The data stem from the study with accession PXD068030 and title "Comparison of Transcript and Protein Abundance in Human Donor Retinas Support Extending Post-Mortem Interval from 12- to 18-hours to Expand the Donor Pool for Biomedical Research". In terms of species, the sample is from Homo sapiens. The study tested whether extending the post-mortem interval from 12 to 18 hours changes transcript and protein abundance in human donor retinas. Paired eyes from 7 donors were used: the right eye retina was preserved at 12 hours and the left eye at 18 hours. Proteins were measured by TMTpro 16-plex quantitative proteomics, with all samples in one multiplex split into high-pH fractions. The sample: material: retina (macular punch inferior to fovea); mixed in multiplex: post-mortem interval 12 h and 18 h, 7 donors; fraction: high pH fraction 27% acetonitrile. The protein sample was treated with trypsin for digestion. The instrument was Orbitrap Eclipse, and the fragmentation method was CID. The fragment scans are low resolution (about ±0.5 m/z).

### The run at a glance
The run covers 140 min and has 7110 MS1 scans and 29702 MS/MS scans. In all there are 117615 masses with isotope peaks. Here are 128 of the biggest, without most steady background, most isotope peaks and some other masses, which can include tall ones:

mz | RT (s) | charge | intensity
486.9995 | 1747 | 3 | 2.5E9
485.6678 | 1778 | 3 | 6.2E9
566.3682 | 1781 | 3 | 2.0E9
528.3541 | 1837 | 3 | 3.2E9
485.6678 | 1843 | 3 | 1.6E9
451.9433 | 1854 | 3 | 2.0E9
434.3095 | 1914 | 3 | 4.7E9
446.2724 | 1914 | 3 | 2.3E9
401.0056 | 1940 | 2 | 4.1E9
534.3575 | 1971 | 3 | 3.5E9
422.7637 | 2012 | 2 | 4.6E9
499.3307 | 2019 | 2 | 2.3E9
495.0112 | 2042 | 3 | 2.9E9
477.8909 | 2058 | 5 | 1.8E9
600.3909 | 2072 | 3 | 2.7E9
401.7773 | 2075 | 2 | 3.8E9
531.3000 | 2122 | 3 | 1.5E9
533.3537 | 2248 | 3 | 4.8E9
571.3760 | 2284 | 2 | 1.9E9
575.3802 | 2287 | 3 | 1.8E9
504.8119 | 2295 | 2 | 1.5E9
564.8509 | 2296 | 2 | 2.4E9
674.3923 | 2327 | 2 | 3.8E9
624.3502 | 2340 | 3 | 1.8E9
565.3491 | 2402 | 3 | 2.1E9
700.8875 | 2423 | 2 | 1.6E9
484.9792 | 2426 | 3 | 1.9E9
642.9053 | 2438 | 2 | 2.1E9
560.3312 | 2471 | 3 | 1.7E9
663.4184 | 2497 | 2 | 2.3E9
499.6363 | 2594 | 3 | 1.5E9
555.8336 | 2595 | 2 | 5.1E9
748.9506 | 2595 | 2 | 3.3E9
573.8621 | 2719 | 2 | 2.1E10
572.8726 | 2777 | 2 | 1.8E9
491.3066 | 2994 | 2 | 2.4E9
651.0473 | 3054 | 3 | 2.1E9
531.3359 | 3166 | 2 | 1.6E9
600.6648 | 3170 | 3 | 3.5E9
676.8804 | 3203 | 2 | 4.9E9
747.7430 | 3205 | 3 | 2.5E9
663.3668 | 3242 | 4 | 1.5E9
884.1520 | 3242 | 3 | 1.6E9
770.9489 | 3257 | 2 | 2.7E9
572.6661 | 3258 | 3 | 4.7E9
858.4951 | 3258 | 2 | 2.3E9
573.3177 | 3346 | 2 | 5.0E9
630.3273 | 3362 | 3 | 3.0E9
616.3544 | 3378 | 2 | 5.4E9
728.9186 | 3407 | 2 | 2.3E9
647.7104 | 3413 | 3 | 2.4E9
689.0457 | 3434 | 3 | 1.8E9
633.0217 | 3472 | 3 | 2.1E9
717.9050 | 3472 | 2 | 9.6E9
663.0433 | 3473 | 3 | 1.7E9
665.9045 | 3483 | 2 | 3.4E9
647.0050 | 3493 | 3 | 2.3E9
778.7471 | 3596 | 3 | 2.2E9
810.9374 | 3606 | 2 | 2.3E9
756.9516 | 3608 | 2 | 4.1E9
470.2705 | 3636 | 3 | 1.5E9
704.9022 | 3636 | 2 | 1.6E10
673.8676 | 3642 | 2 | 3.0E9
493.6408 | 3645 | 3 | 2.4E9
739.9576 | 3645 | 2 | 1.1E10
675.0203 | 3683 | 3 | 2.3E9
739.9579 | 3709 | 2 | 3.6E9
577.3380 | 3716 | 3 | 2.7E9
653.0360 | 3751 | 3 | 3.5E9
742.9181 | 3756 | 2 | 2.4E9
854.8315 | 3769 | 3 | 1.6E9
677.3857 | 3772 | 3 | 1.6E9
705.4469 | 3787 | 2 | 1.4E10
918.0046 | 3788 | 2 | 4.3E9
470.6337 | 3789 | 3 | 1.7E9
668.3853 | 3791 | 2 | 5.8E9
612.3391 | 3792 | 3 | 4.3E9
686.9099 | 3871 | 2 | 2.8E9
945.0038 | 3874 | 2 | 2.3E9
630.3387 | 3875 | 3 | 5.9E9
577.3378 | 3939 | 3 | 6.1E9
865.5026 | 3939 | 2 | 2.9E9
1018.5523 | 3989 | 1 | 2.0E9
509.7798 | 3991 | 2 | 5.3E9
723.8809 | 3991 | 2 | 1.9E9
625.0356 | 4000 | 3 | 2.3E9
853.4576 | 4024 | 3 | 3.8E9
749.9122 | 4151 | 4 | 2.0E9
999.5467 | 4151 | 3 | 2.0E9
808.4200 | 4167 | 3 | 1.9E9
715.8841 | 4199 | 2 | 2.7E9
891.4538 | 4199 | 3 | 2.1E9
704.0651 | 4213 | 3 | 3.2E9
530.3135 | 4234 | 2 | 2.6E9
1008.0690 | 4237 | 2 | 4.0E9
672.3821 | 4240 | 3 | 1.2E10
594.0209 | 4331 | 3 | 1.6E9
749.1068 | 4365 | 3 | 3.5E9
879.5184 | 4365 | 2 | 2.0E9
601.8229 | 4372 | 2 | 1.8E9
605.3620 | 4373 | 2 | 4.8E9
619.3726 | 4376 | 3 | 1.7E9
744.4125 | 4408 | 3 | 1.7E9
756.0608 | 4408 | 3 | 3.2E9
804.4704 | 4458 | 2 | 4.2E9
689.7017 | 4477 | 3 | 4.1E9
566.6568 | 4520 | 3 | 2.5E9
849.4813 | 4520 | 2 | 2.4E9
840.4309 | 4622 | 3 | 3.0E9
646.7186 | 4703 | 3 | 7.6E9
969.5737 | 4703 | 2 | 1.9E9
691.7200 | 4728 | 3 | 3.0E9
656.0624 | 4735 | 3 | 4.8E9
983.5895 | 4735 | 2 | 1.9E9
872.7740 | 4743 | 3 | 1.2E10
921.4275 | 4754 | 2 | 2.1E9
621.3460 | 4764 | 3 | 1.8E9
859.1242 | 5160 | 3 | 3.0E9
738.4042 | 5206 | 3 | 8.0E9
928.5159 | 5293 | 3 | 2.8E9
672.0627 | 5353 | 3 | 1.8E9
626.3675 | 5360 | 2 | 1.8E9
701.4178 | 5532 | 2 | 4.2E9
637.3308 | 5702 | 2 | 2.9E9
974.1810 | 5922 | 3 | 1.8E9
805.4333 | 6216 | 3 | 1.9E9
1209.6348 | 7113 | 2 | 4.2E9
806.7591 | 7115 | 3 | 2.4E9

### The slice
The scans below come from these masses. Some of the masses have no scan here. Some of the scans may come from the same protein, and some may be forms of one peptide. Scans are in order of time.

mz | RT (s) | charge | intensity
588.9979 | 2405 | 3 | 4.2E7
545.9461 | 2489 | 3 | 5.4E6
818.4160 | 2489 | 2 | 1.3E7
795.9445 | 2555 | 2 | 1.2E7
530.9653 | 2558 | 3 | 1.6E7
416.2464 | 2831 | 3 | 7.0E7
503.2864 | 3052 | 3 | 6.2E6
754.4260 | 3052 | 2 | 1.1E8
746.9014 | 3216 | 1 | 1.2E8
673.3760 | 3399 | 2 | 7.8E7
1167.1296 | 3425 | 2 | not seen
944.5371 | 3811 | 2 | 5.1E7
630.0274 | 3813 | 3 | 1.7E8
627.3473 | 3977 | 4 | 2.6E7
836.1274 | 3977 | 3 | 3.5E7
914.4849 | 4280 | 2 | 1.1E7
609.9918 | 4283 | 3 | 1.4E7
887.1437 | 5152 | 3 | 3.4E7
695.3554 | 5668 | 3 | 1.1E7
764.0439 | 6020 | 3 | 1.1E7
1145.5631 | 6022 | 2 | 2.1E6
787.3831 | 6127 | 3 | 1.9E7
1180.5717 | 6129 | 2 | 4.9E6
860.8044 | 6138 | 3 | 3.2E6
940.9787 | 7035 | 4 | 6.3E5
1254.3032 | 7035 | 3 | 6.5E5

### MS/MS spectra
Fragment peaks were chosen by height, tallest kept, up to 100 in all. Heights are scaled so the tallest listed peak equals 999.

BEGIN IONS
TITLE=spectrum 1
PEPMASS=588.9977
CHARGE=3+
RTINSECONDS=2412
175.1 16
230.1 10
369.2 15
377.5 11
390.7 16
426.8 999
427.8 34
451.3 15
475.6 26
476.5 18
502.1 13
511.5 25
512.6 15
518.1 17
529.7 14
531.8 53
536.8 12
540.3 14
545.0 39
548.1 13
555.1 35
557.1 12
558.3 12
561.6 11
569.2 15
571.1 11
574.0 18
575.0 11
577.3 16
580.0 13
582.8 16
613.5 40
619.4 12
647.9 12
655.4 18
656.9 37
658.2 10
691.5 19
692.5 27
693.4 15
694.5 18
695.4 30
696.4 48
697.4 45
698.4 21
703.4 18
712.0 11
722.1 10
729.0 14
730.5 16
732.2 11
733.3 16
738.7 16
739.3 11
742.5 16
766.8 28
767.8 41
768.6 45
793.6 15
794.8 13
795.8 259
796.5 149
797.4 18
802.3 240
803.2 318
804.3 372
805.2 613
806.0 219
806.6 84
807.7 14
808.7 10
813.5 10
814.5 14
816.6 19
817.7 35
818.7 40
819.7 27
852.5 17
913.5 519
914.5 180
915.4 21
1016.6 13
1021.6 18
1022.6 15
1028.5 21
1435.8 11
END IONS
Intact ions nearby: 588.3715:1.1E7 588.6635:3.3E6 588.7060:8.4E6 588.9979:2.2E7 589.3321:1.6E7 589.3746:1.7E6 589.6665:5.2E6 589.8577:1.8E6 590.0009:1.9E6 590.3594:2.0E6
Fragment annotation: 913.5 = y7, 1028.5 = y8, 426.8 = b2 2+, 475.6 = b3 2+, 531.8 = b4 2+, 613.5 = b5 2+, 656.9 = b6 2+, 795.8 = b8 2+, 914.5 = y7 iso1
Likeliest peptide: [+304.2071]-K[+304.2071]DPIYSYDR
Conf.: 99%
Protein: Retinal-specific phospholipid-transporting ATPase ABCA4 (ABCA4, P78363)

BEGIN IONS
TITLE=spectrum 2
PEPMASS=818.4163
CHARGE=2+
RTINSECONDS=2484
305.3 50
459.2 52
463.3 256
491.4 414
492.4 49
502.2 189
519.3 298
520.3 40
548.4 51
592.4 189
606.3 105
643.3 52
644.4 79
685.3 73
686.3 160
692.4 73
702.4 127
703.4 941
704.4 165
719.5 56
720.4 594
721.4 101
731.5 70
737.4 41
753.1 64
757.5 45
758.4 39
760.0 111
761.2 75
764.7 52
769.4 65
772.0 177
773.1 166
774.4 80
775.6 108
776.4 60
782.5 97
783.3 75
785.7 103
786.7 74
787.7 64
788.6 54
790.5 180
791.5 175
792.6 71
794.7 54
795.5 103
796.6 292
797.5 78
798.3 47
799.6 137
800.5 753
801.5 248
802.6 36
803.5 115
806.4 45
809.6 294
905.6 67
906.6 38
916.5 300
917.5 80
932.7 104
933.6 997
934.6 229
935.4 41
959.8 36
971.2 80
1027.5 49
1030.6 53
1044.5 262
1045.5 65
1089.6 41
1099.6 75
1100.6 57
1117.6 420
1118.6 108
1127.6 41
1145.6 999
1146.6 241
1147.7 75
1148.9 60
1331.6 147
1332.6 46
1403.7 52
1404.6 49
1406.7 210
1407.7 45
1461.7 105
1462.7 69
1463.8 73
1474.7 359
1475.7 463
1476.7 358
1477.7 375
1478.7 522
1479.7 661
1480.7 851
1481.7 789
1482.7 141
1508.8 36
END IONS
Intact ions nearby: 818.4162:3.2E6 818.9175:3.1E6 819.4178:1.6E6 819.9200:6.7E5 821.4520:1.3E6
Fragment annotation: 519.3 = y4, 606.3 = y5, 703.4 = y6, 916.5 = y8, 1044.5 = y9, 1145.6 = y10, 491.4 = b1, 592.4 = b2, 720.4 = b3, 933.6 = b5, 1030.6 = b6, 1117.6 = b7, 1461.7 = b10, 502.2 = y4-NH3, 685.3 = y6-H2O, 686.3 = y6-NH3, 1027.5 = y9-NH3, 1127.6 = y10-H2O, 702.4 = b3-H2O, 1099.6 = b7-H2O, 463.3 = a1, 692.4 = a3, 905.6 = a5, 1089.6 = a7, 809.6 = precursor-H2O 2+, 492.4 = b1 iso1, 520.3 = y4 iso1, 704.4 = y6 iso1, 721.4 = b3 iso1, 917.5 = y8 iso1, 934.6 = b5 iso1, 1045.5 = y9 iso1, 1118.6 = b7 iso1, 1146.6 = y10 iso1, 1462.7 = b10 iso1
Likeliest peptide: [+304.2071]-WTQVNPSPSC[+57.0215]R
Conf.: 99%
Protein: Retinal-specific phospholipid-transporting ATPase ABCA4 (ABCA4, P78363)

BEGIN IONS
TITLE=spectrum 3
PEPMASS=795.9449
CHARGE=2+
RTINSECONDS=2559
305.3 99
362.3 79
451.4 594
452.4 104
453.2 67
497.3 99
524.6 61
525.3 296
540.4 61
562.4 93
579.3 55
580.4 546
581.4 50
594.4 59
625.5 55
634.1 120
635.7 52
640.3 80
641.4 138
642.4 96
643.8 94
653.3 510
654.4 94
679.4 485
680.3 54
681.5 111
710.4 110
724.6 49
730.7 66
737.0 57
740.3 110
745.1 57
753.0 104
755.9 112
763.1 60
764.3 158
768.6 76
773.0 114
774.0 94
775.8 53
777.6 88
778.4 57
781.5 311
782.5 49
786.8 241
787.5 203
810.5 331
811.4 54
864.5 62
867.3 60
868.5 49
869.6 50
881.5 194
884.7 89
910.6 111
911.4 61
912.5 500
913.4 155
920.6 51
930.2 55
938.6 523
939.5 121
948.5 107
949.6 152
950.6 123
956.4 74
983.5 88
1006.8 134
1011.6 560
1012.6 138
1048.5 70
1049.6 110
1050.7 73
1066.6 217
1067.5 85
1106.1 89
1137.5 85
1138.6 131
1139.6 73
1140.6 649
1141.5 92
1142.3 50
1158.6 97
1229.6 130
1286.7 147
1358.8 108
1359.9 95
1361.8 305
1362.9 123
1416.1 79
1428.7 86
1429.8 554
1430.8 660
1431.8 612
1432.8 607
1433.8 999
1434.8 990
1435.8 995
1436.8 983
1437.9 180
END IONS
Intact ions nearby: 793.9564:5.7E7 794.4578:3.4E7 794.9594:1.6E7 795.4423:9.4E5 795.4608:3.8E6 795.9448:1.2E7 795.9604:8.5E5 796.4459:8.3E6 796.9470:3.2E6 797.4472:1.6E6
Fragment annotation: 451.4 = y1, 580.4 = y2, 679.4 = y3, 810.5 = y4, 881.5 = y5, 938.6 = y6, 1066.6 = y7, 1229.6 = y8, 362.3 = b1, 525.3 = b2, 653.3 = b3, 710.4 = b4, 781.5 = b5, 912.5 = b6, 1011.6 = b7, 1140.6 = b8, 562.4 = y2-H2O, 864.5 = y5-NH3, 920.6 = y6-H2O, 1049.6 = y7-NH3, 497.3 = a2, 983.5 = a7, 452.4 = y1 iso1, 581.4 = y2 iso1, 654.4 = b3 iso1, 680.3 = y3 iso1, 782.5 = b5 iso1, 811.4 = y4 iso1, 913.4 = b6 iso1, 939.5 = y6 iso1, 1012.6 = b7 iso1, 1050.7 = y7-NH3 iso1, 1067.5 = y7 iso1, 1141.5 = b8 iso1
Likeliest peptide: [+304.2071]-GYQGAMVEK[+304.2071]
Conf.: 99%
Protein: Rhodopsin kinase GRK1 (GRK1, Q15835)

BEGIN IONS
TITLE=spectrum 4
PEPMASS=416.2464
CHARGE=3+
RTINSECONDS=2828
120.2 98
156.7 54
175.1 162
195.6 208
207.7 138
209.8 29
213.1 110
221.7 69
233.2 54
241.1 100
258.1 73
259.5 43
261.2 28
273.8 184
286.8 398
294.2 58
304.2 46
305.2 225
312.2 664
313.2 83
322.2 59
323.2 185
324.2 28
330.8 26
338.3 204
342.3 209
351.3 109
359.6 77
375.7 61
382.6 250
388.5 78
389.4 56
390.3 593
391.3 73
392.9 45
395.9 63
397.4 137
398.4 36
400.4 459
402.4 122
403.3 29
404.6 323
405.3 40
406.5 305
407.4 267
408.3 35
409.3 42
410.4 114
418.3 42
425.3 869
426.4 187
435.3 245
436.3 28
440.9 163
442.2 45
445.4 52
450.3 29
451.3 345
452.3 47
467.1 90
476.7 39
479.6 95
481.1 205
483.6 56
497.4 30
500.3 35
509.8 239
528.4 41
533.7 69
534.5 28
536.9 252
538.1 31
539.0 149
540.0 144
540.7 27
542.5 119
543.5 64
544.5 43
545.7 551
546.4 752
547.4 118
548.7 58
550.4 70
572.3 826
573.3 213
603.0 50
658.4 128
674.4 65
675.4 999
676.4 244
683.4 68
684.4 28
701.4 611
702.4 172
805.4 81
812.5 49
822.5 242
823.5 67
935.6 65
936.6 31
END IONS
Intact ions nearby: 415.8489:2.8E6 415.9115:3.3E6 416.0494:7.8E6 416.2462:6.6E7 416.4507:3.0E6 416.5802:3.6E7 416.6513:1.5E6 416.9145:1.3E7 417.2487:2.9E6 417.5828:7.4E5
Fragment annotation: 175.1 = y1, 312.2 = y2, 425.3 = y3, 213.1 = y3 2+, 572.3 = y4, 286.8 = y4 2+, 701.4 = y5, 351.3 = y5 2+, 418.3 = b1, 546.4 = b2, 675.4 = b3, 822.5 = b4, 935.6 = b5, 536.9 = b6 2+, 294.2 = y2-H2O, 342.3 = y5-H2O 2+, 658.4 = b3-NH3, 390.3 = a1, 410.4 = precursor-H2O 3+, 120.2 = imm. F, 426.4 = y3 iso1, 547.4 = b2 iso1, 573.3 = y4 iso1, 676.4 = b3 iso1, 702.4 = y5 iso1, 823.5 = b4 iso1, 936.6 = b5 iso1
Likeliest peptide: [+304.2071]-IQEFIHR
Conf.: 99%
Protein: Retinal-specific phospholipid-transporting ATPase ABCA4 (ABCA4, P78363)

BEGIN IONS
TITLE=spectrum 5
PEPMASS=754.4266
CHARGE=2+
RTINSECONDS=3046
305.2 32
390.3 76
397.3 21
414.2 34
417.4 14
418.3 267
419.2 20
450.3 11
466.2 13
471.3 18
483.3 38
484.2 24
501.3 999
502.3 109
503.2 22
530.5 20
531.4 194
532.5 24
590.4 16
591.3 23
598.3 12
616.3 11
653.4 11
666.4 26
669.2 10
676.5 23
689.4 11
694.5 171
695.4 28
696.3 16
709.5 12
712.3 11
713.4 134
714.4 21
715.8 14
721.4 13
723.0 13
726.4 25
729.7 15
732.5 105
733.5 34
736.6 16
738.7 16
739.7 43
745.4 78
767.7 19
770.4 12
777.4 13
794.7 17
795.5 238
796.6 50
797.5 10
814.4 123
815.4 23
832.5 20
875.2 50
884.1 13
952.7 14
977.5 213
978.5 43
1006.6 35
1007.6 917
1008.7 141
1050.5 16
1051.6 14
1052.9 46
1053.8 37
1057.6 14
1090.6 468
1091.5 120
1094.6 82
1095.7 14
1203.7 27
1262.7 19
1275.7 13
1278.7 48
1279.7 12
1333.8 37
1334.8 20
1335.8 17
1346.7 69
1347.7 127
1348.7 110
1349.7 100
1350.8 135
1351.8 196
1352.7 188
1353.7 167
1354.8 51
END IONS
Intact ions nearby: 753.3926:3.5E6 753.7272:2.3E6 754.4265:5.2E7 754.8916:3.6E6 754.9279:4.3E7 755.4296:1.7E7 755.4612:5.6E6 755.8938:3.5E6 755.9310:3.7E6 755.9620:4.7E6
Fragment annotation: 414.2 = y4, 501.3 = y5, 713.4 = y7, 814.4 = y8, 977.5 = y9, 1090.6 = y10, 418.3 = b1, 531.4 = b2, 694.5 = b3, 795.5 = b4, 1007.6 = b6, 1094.6 = b7, 1333.8 = b10, 397.3 = y4-NH3, 483.3 = y5-H2O, 676.5 = b3-H2O, 390.3 = a1, 666.4 = a3, 745.4 = precursor-H2O 2+, 419.2 = b1 iso1, 502.3 = y5 iso1, 532.5 = b2 iso1, 714.4 = y7 iso1, 815.4 = y8 iso1, 978.5 = y9 iso1, 1008.7 = b6 iso1, 1091.5 = y10 iso1, 1095.7 = b7 iso1, 1334.8 = b10 iso1
Likeliest peptide: [+304.2071]-ILYTPDSPAAR
Conf.: 99%
Protein: Retinal-specific phospholipid-transporting ATPase ABCA4 (ABCA4, P78363)

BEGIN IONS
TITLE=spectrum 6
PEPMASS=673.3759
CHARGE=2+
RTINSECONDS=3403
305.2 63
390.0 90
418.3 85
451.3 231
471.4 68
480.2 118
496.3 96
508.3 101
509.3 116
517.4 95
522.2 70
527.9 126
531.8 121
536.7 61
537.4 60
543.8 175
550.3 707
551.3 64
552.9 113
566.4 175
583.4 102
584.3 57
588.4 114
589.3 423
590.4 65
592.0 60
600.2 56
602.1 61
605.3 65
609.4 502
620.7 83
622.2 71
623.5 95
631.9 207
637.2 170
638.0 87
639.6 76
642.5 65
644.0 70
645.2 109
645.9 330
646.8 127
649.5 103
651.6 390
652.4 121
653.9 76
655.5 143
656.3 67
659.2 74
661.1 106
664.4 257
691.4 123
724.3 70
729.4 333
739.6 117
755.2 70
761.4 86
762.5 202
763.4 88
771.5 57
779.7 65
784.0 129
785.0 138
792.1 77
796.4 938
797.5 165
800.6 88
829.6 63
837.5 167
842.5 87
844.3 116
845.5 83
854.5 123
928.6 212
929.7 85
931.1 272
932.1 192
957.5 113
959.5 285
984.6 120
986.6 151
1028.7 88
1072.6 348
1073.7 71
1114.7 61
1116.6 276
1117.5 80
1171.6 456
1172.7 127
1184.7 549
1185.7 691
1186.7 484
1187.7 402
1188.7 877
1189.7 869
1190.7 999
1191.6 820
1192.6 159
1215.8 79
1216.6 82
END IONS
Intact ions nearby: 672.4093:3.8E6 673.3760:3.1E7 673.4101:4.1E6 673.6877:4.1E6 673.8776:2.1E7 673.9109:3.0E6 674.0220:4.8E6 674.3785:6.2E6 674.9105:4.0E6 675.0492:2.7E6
Fragment annotation: 550.3 = y4, 837.5 = y7, 984.6 = y8, 509.3 = b2, 566.4 = b3, 796.4 = b5, 959.5 = b6, 1072.6 = b7, 1171.6 = b8, 762.5 = y6-H2O, 649.5 = b4-H2O, 664.4 = precursor-H2O 2+, 551.3 = y4 iso1, 797.5 = b5 iso1, 1073.7 = b7 iso1, 1172.7 = b8 iso1
Likeliest peptide: [+304.2071]-GFGTEYLVR
Conf.: 99%
Protein: Retinal-specific phospholipid-transporting ATPase ABCA4 (ABCA4, P78363)

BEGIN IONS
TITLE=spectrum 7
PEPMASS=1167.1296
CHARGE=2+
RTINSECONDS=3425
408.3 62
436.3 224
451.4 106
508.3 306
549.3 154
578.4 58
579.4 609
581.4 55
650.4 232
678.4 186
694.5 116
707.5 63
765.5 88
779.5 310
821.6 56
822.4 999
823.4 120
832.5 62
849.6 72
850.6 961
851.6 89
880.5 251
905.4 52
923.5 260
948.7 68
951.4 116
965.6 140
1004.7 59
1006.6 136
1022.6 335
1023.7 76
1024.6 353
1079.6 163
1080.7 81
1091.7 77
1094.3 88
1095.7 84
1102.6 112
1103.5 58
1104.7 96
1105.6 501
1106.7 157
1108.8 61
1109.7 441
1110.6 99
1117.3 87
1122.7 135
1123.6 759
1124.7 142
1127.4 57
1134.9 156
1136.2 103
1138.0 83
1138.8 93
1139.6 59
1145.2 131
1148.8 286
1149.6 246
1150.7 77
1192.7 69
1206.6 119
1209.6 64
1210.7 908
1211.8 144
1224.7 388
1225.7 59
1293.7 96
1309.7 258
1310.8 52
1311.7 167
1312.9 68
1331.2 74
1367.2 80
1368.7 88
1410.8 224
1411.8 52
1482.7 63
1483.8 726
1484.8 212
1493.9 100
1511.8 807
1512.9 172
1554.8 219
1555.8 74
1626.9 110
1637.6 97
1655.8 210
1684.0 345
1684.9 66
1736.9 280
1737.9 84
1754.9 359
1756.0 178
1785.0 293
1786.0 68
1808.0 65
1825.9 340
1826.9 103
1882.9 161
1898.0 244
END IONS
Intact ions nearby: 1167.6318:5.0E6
Fragment annotation: 451.4 = y1, 508.3 = y2, 579.4 = y3, 678.4 = y4, 779.5 = y5, 850.6 = y6, 965.6 = y7, 1022.6 = y8, 1109.7 = y9, 1210.7 = y10, 1309.7 = y11, 1410.8 = y12, 1511.8 = y13, 1626.9 = y14, 1684.0 = y15, 1785.0 = y16, 1898.0 = y17, 436.3 = b1, 549.3 = b2, 650.4 = b3, 707.5 = b4, 822.4 = b5, 923.5 = b6, 1024.6 = b7, 1123.6 = b8, 1224.7 = b9, 1311.7 = b10, 1368.7 = b11, 1483.8 = b12, 1554.8 = b13, 1655.8 = b14, 1754.9 = b15, 1825.9 = b16, 1882.9 = b17, 832.5 = y6-H2O, 1004.7 = y8-H2O, 1091.7 = y9-H2O, 1192.7 = y10-H2O, 1493.9 = y13-H2O, 905.4 = b6-H2O, 1006.6 = b7-H2O, 1105.6 = b8-H2O, 1206.6 = b9-H2O, 1293.7 = b10-H2O, 1736.9 = b15-H2O, 1808.0 = b16-H2O, 408.3 = a1, 1095.7 = a8, 823.4 = b5 iso1, 851.6 = y6 iso1, 1023.7 = y8 iso1, 1106.7 = b8-H2O iso1, 1110.6 = y9 iso1, 1124.7 = b8 iso1, 1211.8 = y10 iso1, 1225.7 = b9 iso1, 1310.8 = y11 iso1, 1312.9 = b10 iso1, 1411.8 = y12 iso1, 1484.8 = b12 iso1, 1512.9 = y13 iso1, 1555.8 = b13 iso1, 1684.9 = y15 iso1, 1737.9 = b15-H2O iso1, 1756.0 = b15 iso1, 1786.0 = y16 iso1, 1826.9 = b16 iso1
Likeliest peptide: [+304.2071]-MLTGDTTVTSGDATVAGK[+304.2071]
Conf.: 99%
Protein: Retinal-specific phospholipid-transporting ATPase ABCA4 (ABCA4, P78363)

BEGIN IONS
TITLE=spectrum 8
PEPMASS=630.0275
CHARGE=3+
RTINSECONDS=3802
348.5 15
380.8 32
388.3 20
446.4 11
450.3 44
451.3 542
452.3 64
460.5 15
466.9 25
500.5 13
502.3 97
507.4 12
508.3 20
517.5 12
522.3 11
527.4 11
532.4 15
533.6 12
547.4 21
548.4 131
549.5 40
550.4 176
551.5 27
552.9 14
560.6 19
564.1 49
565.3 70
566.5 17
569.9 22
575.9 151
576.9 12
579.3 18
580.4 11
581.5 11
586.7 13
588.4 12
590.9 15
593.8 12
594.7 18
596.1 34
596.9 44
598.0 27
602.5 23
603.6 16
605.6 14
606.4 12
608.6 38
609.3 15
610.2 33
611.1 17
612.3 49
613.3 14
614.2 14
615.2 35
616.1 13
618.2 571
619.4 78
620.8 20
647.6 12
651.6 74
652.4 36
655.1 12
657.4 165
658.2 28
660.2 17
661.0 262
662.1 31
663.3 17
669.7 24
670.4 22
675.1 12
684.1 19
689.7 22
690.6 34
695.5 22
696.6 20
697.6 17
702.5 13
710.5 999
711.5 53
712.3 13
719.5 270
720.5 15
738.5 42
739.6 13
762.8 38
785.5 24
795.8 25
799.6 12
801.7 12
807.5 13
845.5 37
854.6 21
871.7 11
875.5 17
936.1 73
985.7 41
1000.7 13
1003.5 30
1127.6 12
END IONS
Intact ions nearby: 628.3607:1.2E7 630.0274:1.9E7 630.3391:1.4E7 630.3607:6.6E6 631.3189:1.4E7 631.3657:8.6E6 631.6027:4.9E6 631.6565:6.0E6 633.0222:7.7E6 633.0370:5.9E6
Fragment annotation: 451.3 = y1, 550.4 = y2, 651.6 = y3, 738.5 = y4, 466.9 = b6 2+, 1003.5 = b7, 502.3 = b7 2+, 575.9 = b8 2+, 719.5 = b11 2+, 661.0 = b10-H2O 2+, 710.5 = b11-H2O 2+, 452.3 = y1 iso1, 551.5 = y2 iso1, 739.6 = y4 iso1
Likeliest peptide: [+304.2071]-DIQDVGAFSTVK[+304.2071]
Conf.: 99%
Protein: Rhodopsin kinase GRK1 (GRK1, Q15835)

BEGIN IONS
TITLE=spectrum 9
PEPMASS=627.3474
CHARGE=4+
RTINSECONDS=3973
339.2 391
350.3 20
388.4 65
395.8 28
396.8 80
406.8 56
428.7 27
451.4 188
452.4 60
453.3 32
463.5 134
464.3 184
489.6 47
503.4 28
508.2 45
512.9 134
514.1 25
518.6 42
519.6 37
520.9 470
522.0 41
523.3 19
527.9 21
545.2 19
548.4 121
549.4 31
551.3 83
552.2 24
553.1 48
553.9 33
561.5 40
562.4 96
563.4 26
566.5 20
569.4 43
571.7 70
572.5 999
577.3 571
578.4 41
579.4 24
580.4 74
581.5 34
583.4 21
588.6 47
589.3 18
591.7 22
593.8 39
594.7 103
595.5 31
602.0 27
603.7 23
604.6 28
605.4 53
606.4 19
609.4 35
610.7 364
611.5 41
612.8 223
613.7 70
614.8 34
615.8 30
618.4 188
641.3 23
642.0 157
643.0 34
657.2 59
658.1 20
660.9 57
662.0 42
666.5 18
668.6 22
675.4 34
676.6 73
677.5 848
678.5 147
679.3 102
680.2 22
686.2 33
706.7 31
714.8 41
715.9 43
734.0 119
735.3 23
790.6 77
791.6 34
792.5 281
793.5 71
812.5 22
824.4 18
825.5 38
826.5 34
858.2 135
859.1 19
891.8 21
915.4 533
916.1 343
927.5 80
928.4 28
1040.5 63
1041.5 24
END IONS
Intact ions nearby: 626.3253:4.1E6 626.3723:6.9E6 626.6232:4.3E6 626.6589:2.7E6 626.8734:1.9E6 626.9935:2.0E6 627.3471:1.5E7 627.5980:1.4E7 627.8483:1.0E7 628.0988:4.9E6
Fragment annotation: 451.4 = y1, 580.4 = y2, 677.5 = y3, 339.2 = y3 2+, 792.5 = y4, 396.8 = y4 2+, 734.0 = y7 2+, 551.3 = y9 3+, 927.5 = b5, 464.3 = b5 2+, 1040.5 = b6, 520.9 = b6 2+, 577.3 = b7 2+, 642.0 = b8 2+, 858.2 = b9 2+, 915.4 = b10 2+, 562.4 = y2-H2O, 452.4 = y1 iso1, 581.5 = y2 iso1, 678.5 = y3 iso1, 793.5 = y4 iso1, 928.4 = b5 iso1, 1041.5 = b6 iso1
Likeliest peptide: [+304.2071]-DFC[+57.0215]EALLEK[+304.2071]DPEK[+304.2071]
Conf.: 99%
Protein: Rhodopsin kinase GRK1 (GRK1, Q15835)

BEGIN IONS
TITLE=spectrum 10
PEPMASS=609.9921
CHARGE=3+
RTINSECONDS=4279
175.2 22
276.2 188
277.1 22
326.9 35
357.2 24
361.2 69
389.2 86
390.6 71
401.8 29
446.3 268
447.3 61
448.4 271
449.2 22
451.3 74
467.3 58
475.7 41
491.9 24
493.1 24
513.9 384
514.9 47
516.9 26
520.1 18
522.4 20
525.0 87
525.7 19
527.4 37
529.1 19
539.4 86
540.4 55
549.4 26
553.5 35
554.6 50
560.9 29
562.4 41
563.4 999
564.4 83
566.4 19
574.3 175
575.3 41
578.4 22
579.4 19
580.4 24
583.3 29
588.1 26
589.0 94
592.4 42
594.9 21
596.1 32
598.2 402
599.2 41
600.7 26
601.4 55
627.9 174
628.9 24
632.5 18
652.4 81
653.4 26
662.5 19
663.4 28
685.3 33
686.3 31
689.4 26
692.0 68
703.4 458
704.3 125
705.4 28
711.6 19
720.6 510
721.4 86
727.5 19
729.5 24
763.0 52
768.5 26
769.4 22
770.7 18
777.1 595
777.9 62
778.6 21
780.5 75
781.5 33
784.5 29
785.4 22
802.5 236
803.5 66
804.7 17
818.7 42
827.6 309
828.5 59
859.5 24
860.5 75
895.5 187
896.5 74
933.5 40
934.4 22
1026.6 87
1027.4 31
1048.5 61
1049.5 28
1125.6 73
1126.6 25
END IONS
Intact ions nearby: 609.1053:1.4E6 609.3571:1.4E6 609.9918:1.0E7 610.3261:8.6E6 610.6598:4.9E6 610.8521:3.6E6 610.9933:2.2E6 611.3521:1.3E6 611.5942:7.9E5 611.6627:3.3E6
Fragment annotation: 175.2 = y1, 276.2 = y2, 389.2 = y3, 446.3 = y4, 574.3 = y5, 703.4 = y6, 802.5 = y7, 401.8 = y7 2+, 933.5 = y8, 467.3 = y8 2+, 1048.5 = y9, 525.0 = y9 2+, 589.0 = y10 2+, 539.4 = b2, 652.4 = b3, 780.5 = b4, 895.5 = b5, 448.4 = b5 2+, 1026.6 = b6, 513.9 = b6 2+, 1125.6 = b7, 563.4 = b7 2+, 627.9 = b8 2+, 720.6 = b10 2+, 777.1 = b11 2+, 827.6 = b12 2+, 447.3 = y4 iso1, 575.3 = y5 iso1, 653.4 = b3 iso1, 704.3 = y6 iso1, 781.5 = b4 iso1, 803.5 = y7 iso1, 896.5 = b5 iso1, 934.4 = y8 iso1, 1027.4 = b6 iso1, 1049.5 = y9 iso1, 1126.6 = b7 iso1
Likeliest peptide: [+304.2071]-AYLQDMVEQGITR
Conf.: 99%
Protein: Retinal-specific phospholipid-transporting ATPase ABCA4 (ABCA4, P78363)

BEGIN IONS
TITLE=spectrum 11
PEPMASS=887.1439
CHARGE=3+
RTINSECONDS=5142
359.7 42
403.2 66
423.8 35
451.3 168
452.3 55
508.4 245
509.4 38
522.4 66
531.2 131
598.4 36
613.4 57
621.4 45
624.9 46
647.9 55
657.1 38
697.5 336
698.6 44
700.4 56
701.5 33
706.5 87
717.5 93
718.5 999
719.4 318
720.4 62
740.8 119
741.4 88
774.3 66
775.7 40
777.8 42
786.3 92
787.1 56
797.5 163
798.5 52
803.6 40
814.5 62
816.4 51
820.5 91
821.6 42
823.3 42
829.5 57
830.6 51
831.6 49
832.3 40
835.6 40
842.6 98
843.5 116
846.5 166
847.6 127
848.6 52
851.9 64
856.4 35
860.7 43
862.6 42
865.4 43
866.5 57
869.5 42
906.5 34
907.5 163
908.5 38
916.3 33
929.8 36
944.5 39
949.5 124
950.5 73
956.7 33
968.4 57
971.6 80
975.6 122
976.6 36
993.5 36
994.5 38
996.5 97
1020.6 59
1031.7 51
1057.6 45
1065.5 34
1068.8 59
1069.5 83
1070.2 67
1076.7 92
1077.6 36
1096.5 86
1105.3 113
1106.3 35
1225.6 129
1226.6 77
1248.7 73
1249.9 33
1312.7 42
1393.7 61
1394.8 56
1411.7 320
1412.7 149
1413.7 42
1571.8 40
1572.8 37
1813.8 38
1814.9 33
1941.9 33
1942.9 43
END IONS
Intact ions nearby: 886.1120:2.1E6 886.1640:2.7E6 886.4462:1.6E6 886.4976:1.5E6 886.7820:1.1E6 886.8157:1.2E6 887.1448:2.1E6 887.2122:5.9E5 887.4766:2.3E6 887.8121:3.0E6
Fragment annotation: 451.3 = y1, 508.4 = y2, 621.4 = y3, 718.5 = y4, 359.7 = y4 2+, 846.5 = y5, 423.8 = y5 2+, 975.6 = y6, 1248.7 = y8, 624.9 = y8 2+, 820.5 = b5, 949.5 = b6, 1096.5 = b7, 1225.6 = b8, 1312.7 = b9, 1411.7 = b10, 706.5 = b10 2+, 1571.8 = b11, 786.3 = b11 2+, 907.5 = b13 2+, 1941.9 = b14, 971.6 = b14 2+, 1076.7 = b16 2+, 1105.3 = b17 2+, 700.4 = y4-H2O, 829.5 = y5-NH3, 1393.7 = b10-H2O, 697.5 = b10-H2O 2+, 452.3 = y1 iso1, 509.4 = y2 iso1, 719.4 = y4 iso1, 821.6 = b5 iso1, 950.5 = b6 iso1, 976.6 = y6 iso1, 1226.6 = b8 iso1, 1394.8 = b10-H2O iso1, 1412.7 = b10 iso1, 1572.8 = b11 iso1, 1942.9 = b14 iso1
Likeliest peptide: [+304.2071]-DSLSLEFESVC[+57.0215]LEQPIGK[+304.2071]
Conf.: 99%
Protein: Rhodopsin kinase GRK1 (GRK1, Q15835)

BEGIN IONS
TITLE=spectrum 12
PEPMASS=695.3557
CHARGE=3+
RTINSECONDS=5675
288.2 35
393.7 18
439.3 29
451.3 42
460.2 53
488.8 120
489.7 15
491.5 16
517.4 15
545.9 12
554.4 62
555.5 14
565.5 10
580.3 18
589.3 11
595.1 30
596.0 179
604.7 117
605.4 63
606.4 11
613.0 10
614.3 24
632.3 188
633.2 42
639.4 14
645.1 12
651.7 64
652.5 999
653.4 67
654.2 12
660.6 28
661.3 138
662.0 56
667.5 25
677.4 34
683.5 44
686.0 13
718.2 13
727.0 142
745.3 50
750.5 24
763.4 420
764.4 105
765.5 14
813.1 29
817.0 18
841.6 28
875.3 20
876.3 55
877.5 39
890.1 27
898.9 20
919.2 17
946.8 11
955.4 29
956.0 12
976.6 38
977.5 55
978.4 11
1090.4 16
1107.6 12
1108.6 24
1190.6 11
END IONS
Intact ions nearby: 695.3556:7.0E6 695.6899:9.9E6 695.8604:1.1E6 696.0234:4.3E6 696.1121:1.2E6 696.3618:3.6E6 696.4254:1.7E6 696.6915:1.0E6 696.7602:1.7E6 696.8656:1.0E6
Fragment annotation: 288.2 = y2, 460.2 = y4, 632.3 = y6, 763.4 = y7, 876.3 = y8, 977.5 = y9, 1108.6 = y10, 877.5 = b5, 976.6 = b6, 488.8 = b6 2+, 727.0 = b10 2+, 813.1 = b12 2+, 841.6 = b13 2+, 898.9 = b14 2+, 614.3 = y6-H2O, 745.3 = y7-H2O, 652.5 = b9-H2O 2+, 890.1 = b14-H2O 2+, 596.0 = b8-H2O 2+ or y11-NH3 2+, 604.7 = y11 2+ or b8 2+, 661.3 = b9 2+ or y12 2+, 633.2 = y6 iso1, 978.4 = y9 iso1
Likeliest peptide: [+304.2071]-ADLC[+57.0215]LVMTIMN[+0.9840]GGDIR
Conf.: 98%
Protein: Rhodopsin kinase GRK1 (GRK1, Q15835)

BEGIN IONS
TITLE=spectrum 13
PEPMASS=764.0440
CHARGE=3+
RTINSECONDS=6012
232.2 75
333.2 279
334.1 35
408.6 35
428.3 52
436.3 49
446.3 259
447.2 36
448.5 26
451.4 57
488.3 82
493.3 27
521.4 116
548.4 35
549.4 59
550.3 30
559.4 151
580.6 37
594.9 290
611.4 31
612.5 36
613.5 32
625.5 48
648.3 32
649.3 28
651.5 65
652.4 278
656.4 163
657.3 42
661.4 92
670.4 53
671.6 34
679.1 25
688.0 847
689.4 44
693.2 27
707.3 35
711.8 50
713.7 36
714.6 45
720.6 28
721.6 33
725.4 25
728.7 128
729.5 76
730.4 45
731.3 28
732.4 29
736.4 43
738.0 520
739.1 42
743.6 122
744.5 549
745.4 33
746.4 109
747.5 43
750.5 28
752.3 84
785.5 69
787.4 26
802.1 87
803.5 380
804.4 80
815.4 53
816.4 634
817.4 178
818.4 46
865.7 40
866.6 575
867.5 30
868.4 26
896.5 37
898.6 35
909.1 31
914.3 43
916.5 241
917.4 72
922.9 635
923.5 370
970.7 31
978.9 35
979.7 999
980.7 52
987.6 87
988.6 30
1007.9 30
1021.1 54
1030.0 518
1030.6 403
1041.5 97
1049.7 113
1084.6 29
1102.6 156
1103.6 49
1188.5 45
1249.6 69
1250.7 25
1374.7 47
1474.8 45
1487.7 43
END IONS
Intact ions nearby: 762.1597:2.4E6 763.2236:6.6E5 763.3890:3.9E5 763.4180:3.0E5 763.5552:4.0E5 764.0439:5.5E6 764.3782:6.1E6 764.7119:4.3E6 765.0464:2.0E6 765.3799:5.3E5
Fragment annotation: 232.2 = y2, 333.2 = y3, 446.3 = y4, 559.4 = y5, 803.5 = y7, 916.5 = y8, 987.6 = y9, 1102.6 = y10, 1249.6 = y11, 625.5 = y11 2+, 689.4 = y12 2+, 1474.8 = y13, 738.0 = y13 2+, 436.3 = b1, 493.3 = b2, 656.4 = b3, 816.4 = b4, 1041.5 = b6, 521.4 = b6 2+, 1188.5 = b7, 594.9 = b7 2+, 652.4 = b8 2+, 1374.7 = b9, 688.0 = b9 2+, 1487.7 = b10, 744.5 = b10 2+, 802.1 = b11 2+, 866.6 = b12 2+, 922.9 = b13 2+, 979.7 = b14 2+, 1030.0 = b15 2+, 428.3 = y4-H2O, 670.4 = y6-H2O, 785.5 = y7-H2O, 898.6 = y8-H2O, 1084.6 = y10-H2O, 1049.7 = b16-H2O 2+, 447.2 = y4 iso1, 657.3 = b3 iso1, 804.4 = y7 iso1, 817.4 = b4 iso1, 917.4 = y8 iso1, 988.6 = y9 iso1, 1103.6 = y10 iso1, 1250.7 = y11 iso1
Likeliest peptide: [+304.2071]-MGYC[+57.0215]PQFDAIDELLTGR
Conf.: 99%
Protein: Retinal-specific phospholipid-transporting ATPase ABCA4 (ABCA4, P78363)

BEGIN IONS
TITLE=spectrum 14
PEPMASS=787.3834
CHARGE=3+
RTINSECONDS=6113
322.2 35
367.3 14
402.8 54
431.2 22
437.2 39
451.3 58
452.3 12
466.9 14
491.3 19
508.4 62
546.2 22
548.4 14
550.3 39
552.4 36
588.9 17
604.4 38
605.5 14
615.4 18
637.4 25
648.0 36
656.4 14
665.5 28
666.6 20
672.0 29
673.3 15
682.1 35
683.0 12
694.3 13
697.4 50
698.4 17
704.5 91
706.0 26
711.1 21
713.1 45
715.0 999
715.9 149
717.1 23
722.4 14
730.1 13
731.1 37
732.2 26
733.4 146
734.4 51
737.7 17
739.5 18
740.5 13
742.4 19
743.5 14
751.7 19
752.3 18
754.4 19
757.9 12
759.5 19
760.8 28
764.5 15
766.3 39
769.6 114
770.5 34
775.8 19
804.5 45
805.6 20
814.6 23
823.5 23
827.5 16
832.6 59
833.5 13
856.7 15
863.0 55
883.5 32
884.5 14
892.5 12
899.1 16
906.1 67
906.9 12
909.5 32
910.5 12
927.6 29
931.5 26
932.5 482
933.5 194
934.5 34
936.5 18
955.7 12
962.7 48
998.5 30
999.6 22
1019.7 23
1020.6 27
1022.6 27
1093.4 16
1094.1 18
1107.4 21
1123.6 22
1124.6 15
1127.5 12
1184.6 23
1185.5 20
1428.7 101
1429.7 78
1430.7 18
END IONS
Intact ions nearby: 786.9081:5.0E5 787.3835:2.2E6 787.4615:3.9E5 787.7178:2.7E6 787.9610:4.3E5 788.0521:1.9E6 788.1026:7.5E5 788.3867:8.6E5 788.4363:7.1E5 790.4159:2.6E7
Fragment annotation: 322.2 = y2, 437.2 = y3, 550.3 = y4, 697.4 = y5, 883.5 = y6, 998.5 = y7, 1184.6 = y9, 1428.7 = y11, 715.0 = y11 2+, 814.6 = y13 2+, 604.4 = b2, 733.4 = b3, 804.5 = b4, 932.5 = b5, 906.1 = b12 2+, 823.5 = b11-H2O 2+, 605.5 = b2 iso1, 698.4 = y5 iso1, 734.4 = b3 iso1, 805.6 = b4 iso1, 884.5 = y6 iso1, 933.5 = b5 iso1, 999.6 = y7 iso1, 1185.5 = y9 iso1, 1429.7 = y11 iso1
Likeliest peptide: [+304.2071]-WLEAQPM[+15.9949]GEDWFLDFR
Conf.: 99%
Protein: Rhodopsin kinase GRK1 (GRK1, Q15835)

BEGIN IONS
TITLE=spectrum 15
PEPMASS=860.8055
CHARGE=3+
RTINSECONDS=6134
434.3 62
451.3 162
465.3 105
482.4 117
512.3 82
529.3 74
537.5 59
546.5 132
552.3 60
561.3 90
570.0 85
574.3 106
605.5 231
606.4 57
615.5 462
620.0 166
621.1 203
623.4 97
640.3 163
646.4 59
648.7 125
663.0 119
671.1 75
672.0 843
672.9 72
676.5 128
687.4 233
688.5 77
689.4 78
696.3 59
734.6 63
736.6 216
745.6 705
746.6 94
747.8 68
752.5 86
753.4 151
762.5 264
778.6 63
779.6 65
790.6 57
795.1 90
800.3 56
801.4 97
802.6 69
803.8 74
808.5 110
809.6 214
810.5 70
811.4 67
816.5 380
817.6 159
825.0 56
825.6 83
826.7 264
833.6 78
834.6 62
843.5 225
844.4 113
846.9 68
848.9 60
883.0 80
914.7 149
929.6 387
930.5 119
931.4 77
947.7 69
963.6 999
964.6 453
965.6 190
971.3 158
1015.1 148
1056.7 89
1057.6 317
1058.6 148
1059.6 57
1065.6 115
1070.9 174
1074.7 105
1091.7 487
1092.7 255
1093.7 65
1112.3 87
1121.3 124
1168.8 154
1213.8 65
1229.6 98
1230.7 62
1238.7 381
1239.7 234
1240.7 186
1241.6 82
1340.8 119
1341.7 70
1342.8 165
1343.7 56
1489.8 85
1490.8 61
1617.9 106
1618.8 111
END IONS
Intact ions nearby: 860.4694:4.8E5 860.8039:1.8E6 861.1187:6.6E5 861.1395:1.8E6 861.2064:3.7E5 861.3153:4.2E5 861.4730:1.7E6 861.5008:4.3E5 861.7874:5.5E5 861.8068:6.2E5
Fragment annotation: 512.3 = y5, 640.3 = y6, 753.4 = y7, 963.6 = y9, 482.4 = y9 2+, 1091.7 = y10, 546.5 = y10 2+, 1238.7 = y11, 620.0 = y11 2+, 676.5 = y12 2+, 762.5 = y14 2+, 826.7 = y15 2+, 883.0 = y16 2+, 947.7 = y17 2+, 434.3 = b1, 687.4 = b4, 816.5 = b5, 929.6 = b6, 1057.6 = b7, 1229.6 = b9, 615.5 = b9 2+, 1342.8 = b10, 672.0 = b10 2+, 1489.8 = b11, 745.6 = b11 2+, 1617.9 = b12, 809.6 = b12 2+, 914.7 = b14 2+, 971.3 = b15 2+, 1070.9 = b17 2+, 1121.3 = b18 2+, 663.0 = b10-H2O 2+, 736.6 = b11-H2O 2+, 848.9 = b13-H2O 2+, 1112.3 = b18-H2O 2+, 1168.8 = b19-H2O 2+, 688.5 = b4 iso1, 817.6 = b5 iso1, 930.5 = b6 iso1, 964.6 = y9 iso1, 1058.6 = b7 iso1, 1092.7 = y10 iso1, 1230.7 = b9 iso1, 1239.7 = y11 iso1, 1343.7 = b10 iso1, 1490.8 = b11 iso1, 1618.8 = b12 iso1
Likeliest peptide: [+304.2071]-EGPVEIQDGLFQPLLQATLAH
Conf.: 99%
Protein: Rhodopsin kinase GRK1 (GRK1, Q15835)

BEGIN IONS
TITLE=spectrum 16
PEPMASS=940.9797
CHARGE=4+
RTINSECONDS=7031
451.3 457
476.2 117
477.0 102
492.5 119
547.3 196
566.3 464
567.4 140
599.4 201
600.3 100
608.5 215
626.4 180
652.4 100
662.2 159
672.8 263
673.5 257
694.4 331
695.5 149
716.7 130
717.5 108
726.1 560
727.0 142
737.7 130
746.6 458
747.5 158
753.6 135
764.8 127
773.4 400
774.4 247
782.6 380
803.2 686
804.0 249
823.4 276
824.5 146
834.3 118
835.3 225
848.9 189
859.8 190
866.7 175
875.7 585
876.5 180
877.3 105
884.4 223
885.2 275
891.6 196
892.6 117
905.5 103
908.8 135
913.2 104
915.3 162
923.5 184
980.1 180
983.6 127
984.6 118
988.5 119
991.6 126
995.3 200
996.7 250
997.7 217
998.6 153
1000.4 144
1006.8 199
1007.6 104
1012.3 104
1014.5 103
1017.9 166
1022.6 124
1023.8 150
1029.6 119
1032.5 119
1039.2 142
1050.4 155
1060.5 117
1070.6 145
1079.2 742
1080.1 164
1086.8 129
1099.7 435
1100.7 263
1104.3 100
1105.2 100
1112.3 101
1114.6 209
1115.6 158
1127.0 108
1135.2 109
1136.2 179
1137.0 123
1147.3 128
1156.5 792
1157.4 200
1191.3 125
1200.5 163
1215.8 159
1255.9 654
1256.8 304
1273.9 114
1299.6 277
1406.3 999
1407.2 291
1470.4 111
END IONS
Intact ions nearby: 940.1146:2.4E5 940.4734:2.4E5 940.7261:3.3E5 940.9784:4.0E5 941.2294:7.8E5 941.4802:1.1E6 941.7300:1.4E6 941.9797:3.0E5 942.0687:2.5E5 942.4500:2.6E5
Fragment annotation: 451.3 = y1, 566.3 = y2, 694.4 = y3, 823.4 = y4, 726.1 = y10 2+, 782.6 = y11 2+, 875.7 = y12 2+, 1079.2 = y15 2+, 1273.9 = y18 2+, 547.3 = b2, 773.4 = b4, 983.6 = b6, 1114.6 = b7, 1215.8 = b8, 746.6 = b10 2+, 1099.7 = b15 2+, 1156.5 = b16 2+, 1255.9 = b18 2+, 626.4 = b3-H2O or y8 2+, 567.4 = y2 iso1, 695.5 = y3 iso1, 774.4 = b4 iso1, 824.5 = y4 iso1, 1115.6 = b7 iso1
Likeliest peptide: [+304.2071]-ELPEPLMTFELYDEWIQASNVQEQDK[+304.2071]
Conf.: 99%
Protein: Rho GTPase-activating protein 44 (ARHGAP44, Q17R89)

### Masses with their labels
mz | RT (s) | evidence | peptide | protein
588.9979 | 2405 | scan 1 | [+304.2071]-K[+304.2071]DPIYSYDR | ABCA4
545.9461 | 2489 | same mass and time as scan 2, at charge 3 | [+304.2071]-WTQVNPSPSC[+57.0215]R | ABCA4
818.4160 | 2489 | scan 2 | [+304.2071]-WTQVNPSPSC[+57.0215]R | ABCA4
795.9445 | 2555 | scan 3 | [+304.2071]-GYQGAMVEK[+304.2071] | GRK1
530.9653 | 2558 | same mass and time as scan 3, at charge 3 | [+304.2071]-GYQGAMVEK[+304.2071] | GRK1
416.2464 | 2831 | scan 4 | [+304.2071]-IQEFIHR | ABCA4
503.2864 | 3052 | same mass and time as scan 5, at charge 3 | [+304.2071]-ILYTPDSPAAR | ABCA4
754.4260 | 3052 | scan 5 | [+304.2071]-ILYTPDSPAAR | ABCA4
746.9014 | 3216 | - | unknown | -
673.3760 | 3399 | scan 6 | [+304.2071]-GFGTEYLVR | ABCA4
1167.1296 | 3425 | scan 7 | [+304.2071]-MLTGDTTVTSGDATVAGK[+304.2071] | ABCA4
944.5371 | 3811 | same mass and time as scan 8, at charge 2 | [+304.2071]-DIQDVGAFSTVK[+304.2071] | GRK1
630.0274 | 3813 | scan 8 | [+304.2071]-DIQDVGAFSTVK[+304.2071] | GRK1
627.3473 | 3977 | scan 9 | [+304.2071]-DFC[+57.0215]EALLEK[+304.2071]DPEK[+304.2071] | GRK1
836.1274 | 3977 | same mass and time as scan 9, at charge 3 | [+304.2071]-DFC[+57.0215]EALLEK[+304.2071]DPEK[+304.2071] | GRK1
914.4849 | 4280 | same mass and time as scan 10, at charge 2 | [+304.2071]-AYLQDMVEQGITR | ABCA4
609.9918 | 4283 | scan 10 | [+304.2071]-AYLQDMVEQGITR | ABCA4
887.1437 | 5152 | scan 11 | [+304.2071]-DSLSLEFESVC[+57.0215]LEQPIGK[+304.2071] | GRK1
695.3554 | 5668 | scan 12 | [+304.2071]-ADLC[+57.0215]LVMTIMN[+0.9840]GGDIR | GRK1
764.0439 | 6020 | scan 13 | [+304.2071]-MGYC[+57.0215]PQFDAIDELLTGR | ABCA4
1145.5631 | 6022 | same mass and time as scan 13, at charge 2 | [+304.2071]-MGYC[+57.0215]PQFDAIDELLTGR | ABCA4
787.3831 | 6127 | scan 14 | [+304.2071]-WLEAQPM[+15.9949]GEDWFLDFR | GRK1
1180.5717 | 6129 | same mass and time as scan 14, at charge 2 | [+304.2071]-WLEAQPM[+15.9949]GEDWFLDFR | GRK1
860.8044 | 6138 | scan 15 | [+304.2071]-EGPVEIQDGLFQPLLQATLAH | GRK1
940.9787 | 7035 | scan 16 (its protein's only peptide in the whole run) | [+304.2071]-ELPEPLMTFELYDEWIQASNVQEQDK[+304.2071] | ARHGAP44 (rests on one peptide)
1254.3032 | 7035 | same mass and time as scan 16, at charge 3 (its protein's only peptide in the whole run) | [+304.2071]-ELPEPLMTFELYDEWIQASNVQEQDK[+304.2071] | ARHGAP44 (rests on one peptide)

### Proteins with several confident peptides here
- Scans 1, 2, 4, 5, 6, 7, 10 and 13: 8 peptides of Retinal-specific phospholipid-transporting ATPase ABCA4 (ABCA4, P78363). These scans cover residues 284-290, 356-364, 398-408, 609-621, 803-811, 1479-1489, 1984-2001 and 2014-2030 of its 2273 residues.
- Scans 3, 8, 9, 11, 12, 14 and 15: 7 peptides of Rhodopsin kinase GRK1 (GRK1, Q15835). These scans cover residues 52-69, 136-156, 179-194, 231-239, 261-276, 425-437 and 483-494 of its 563 residues.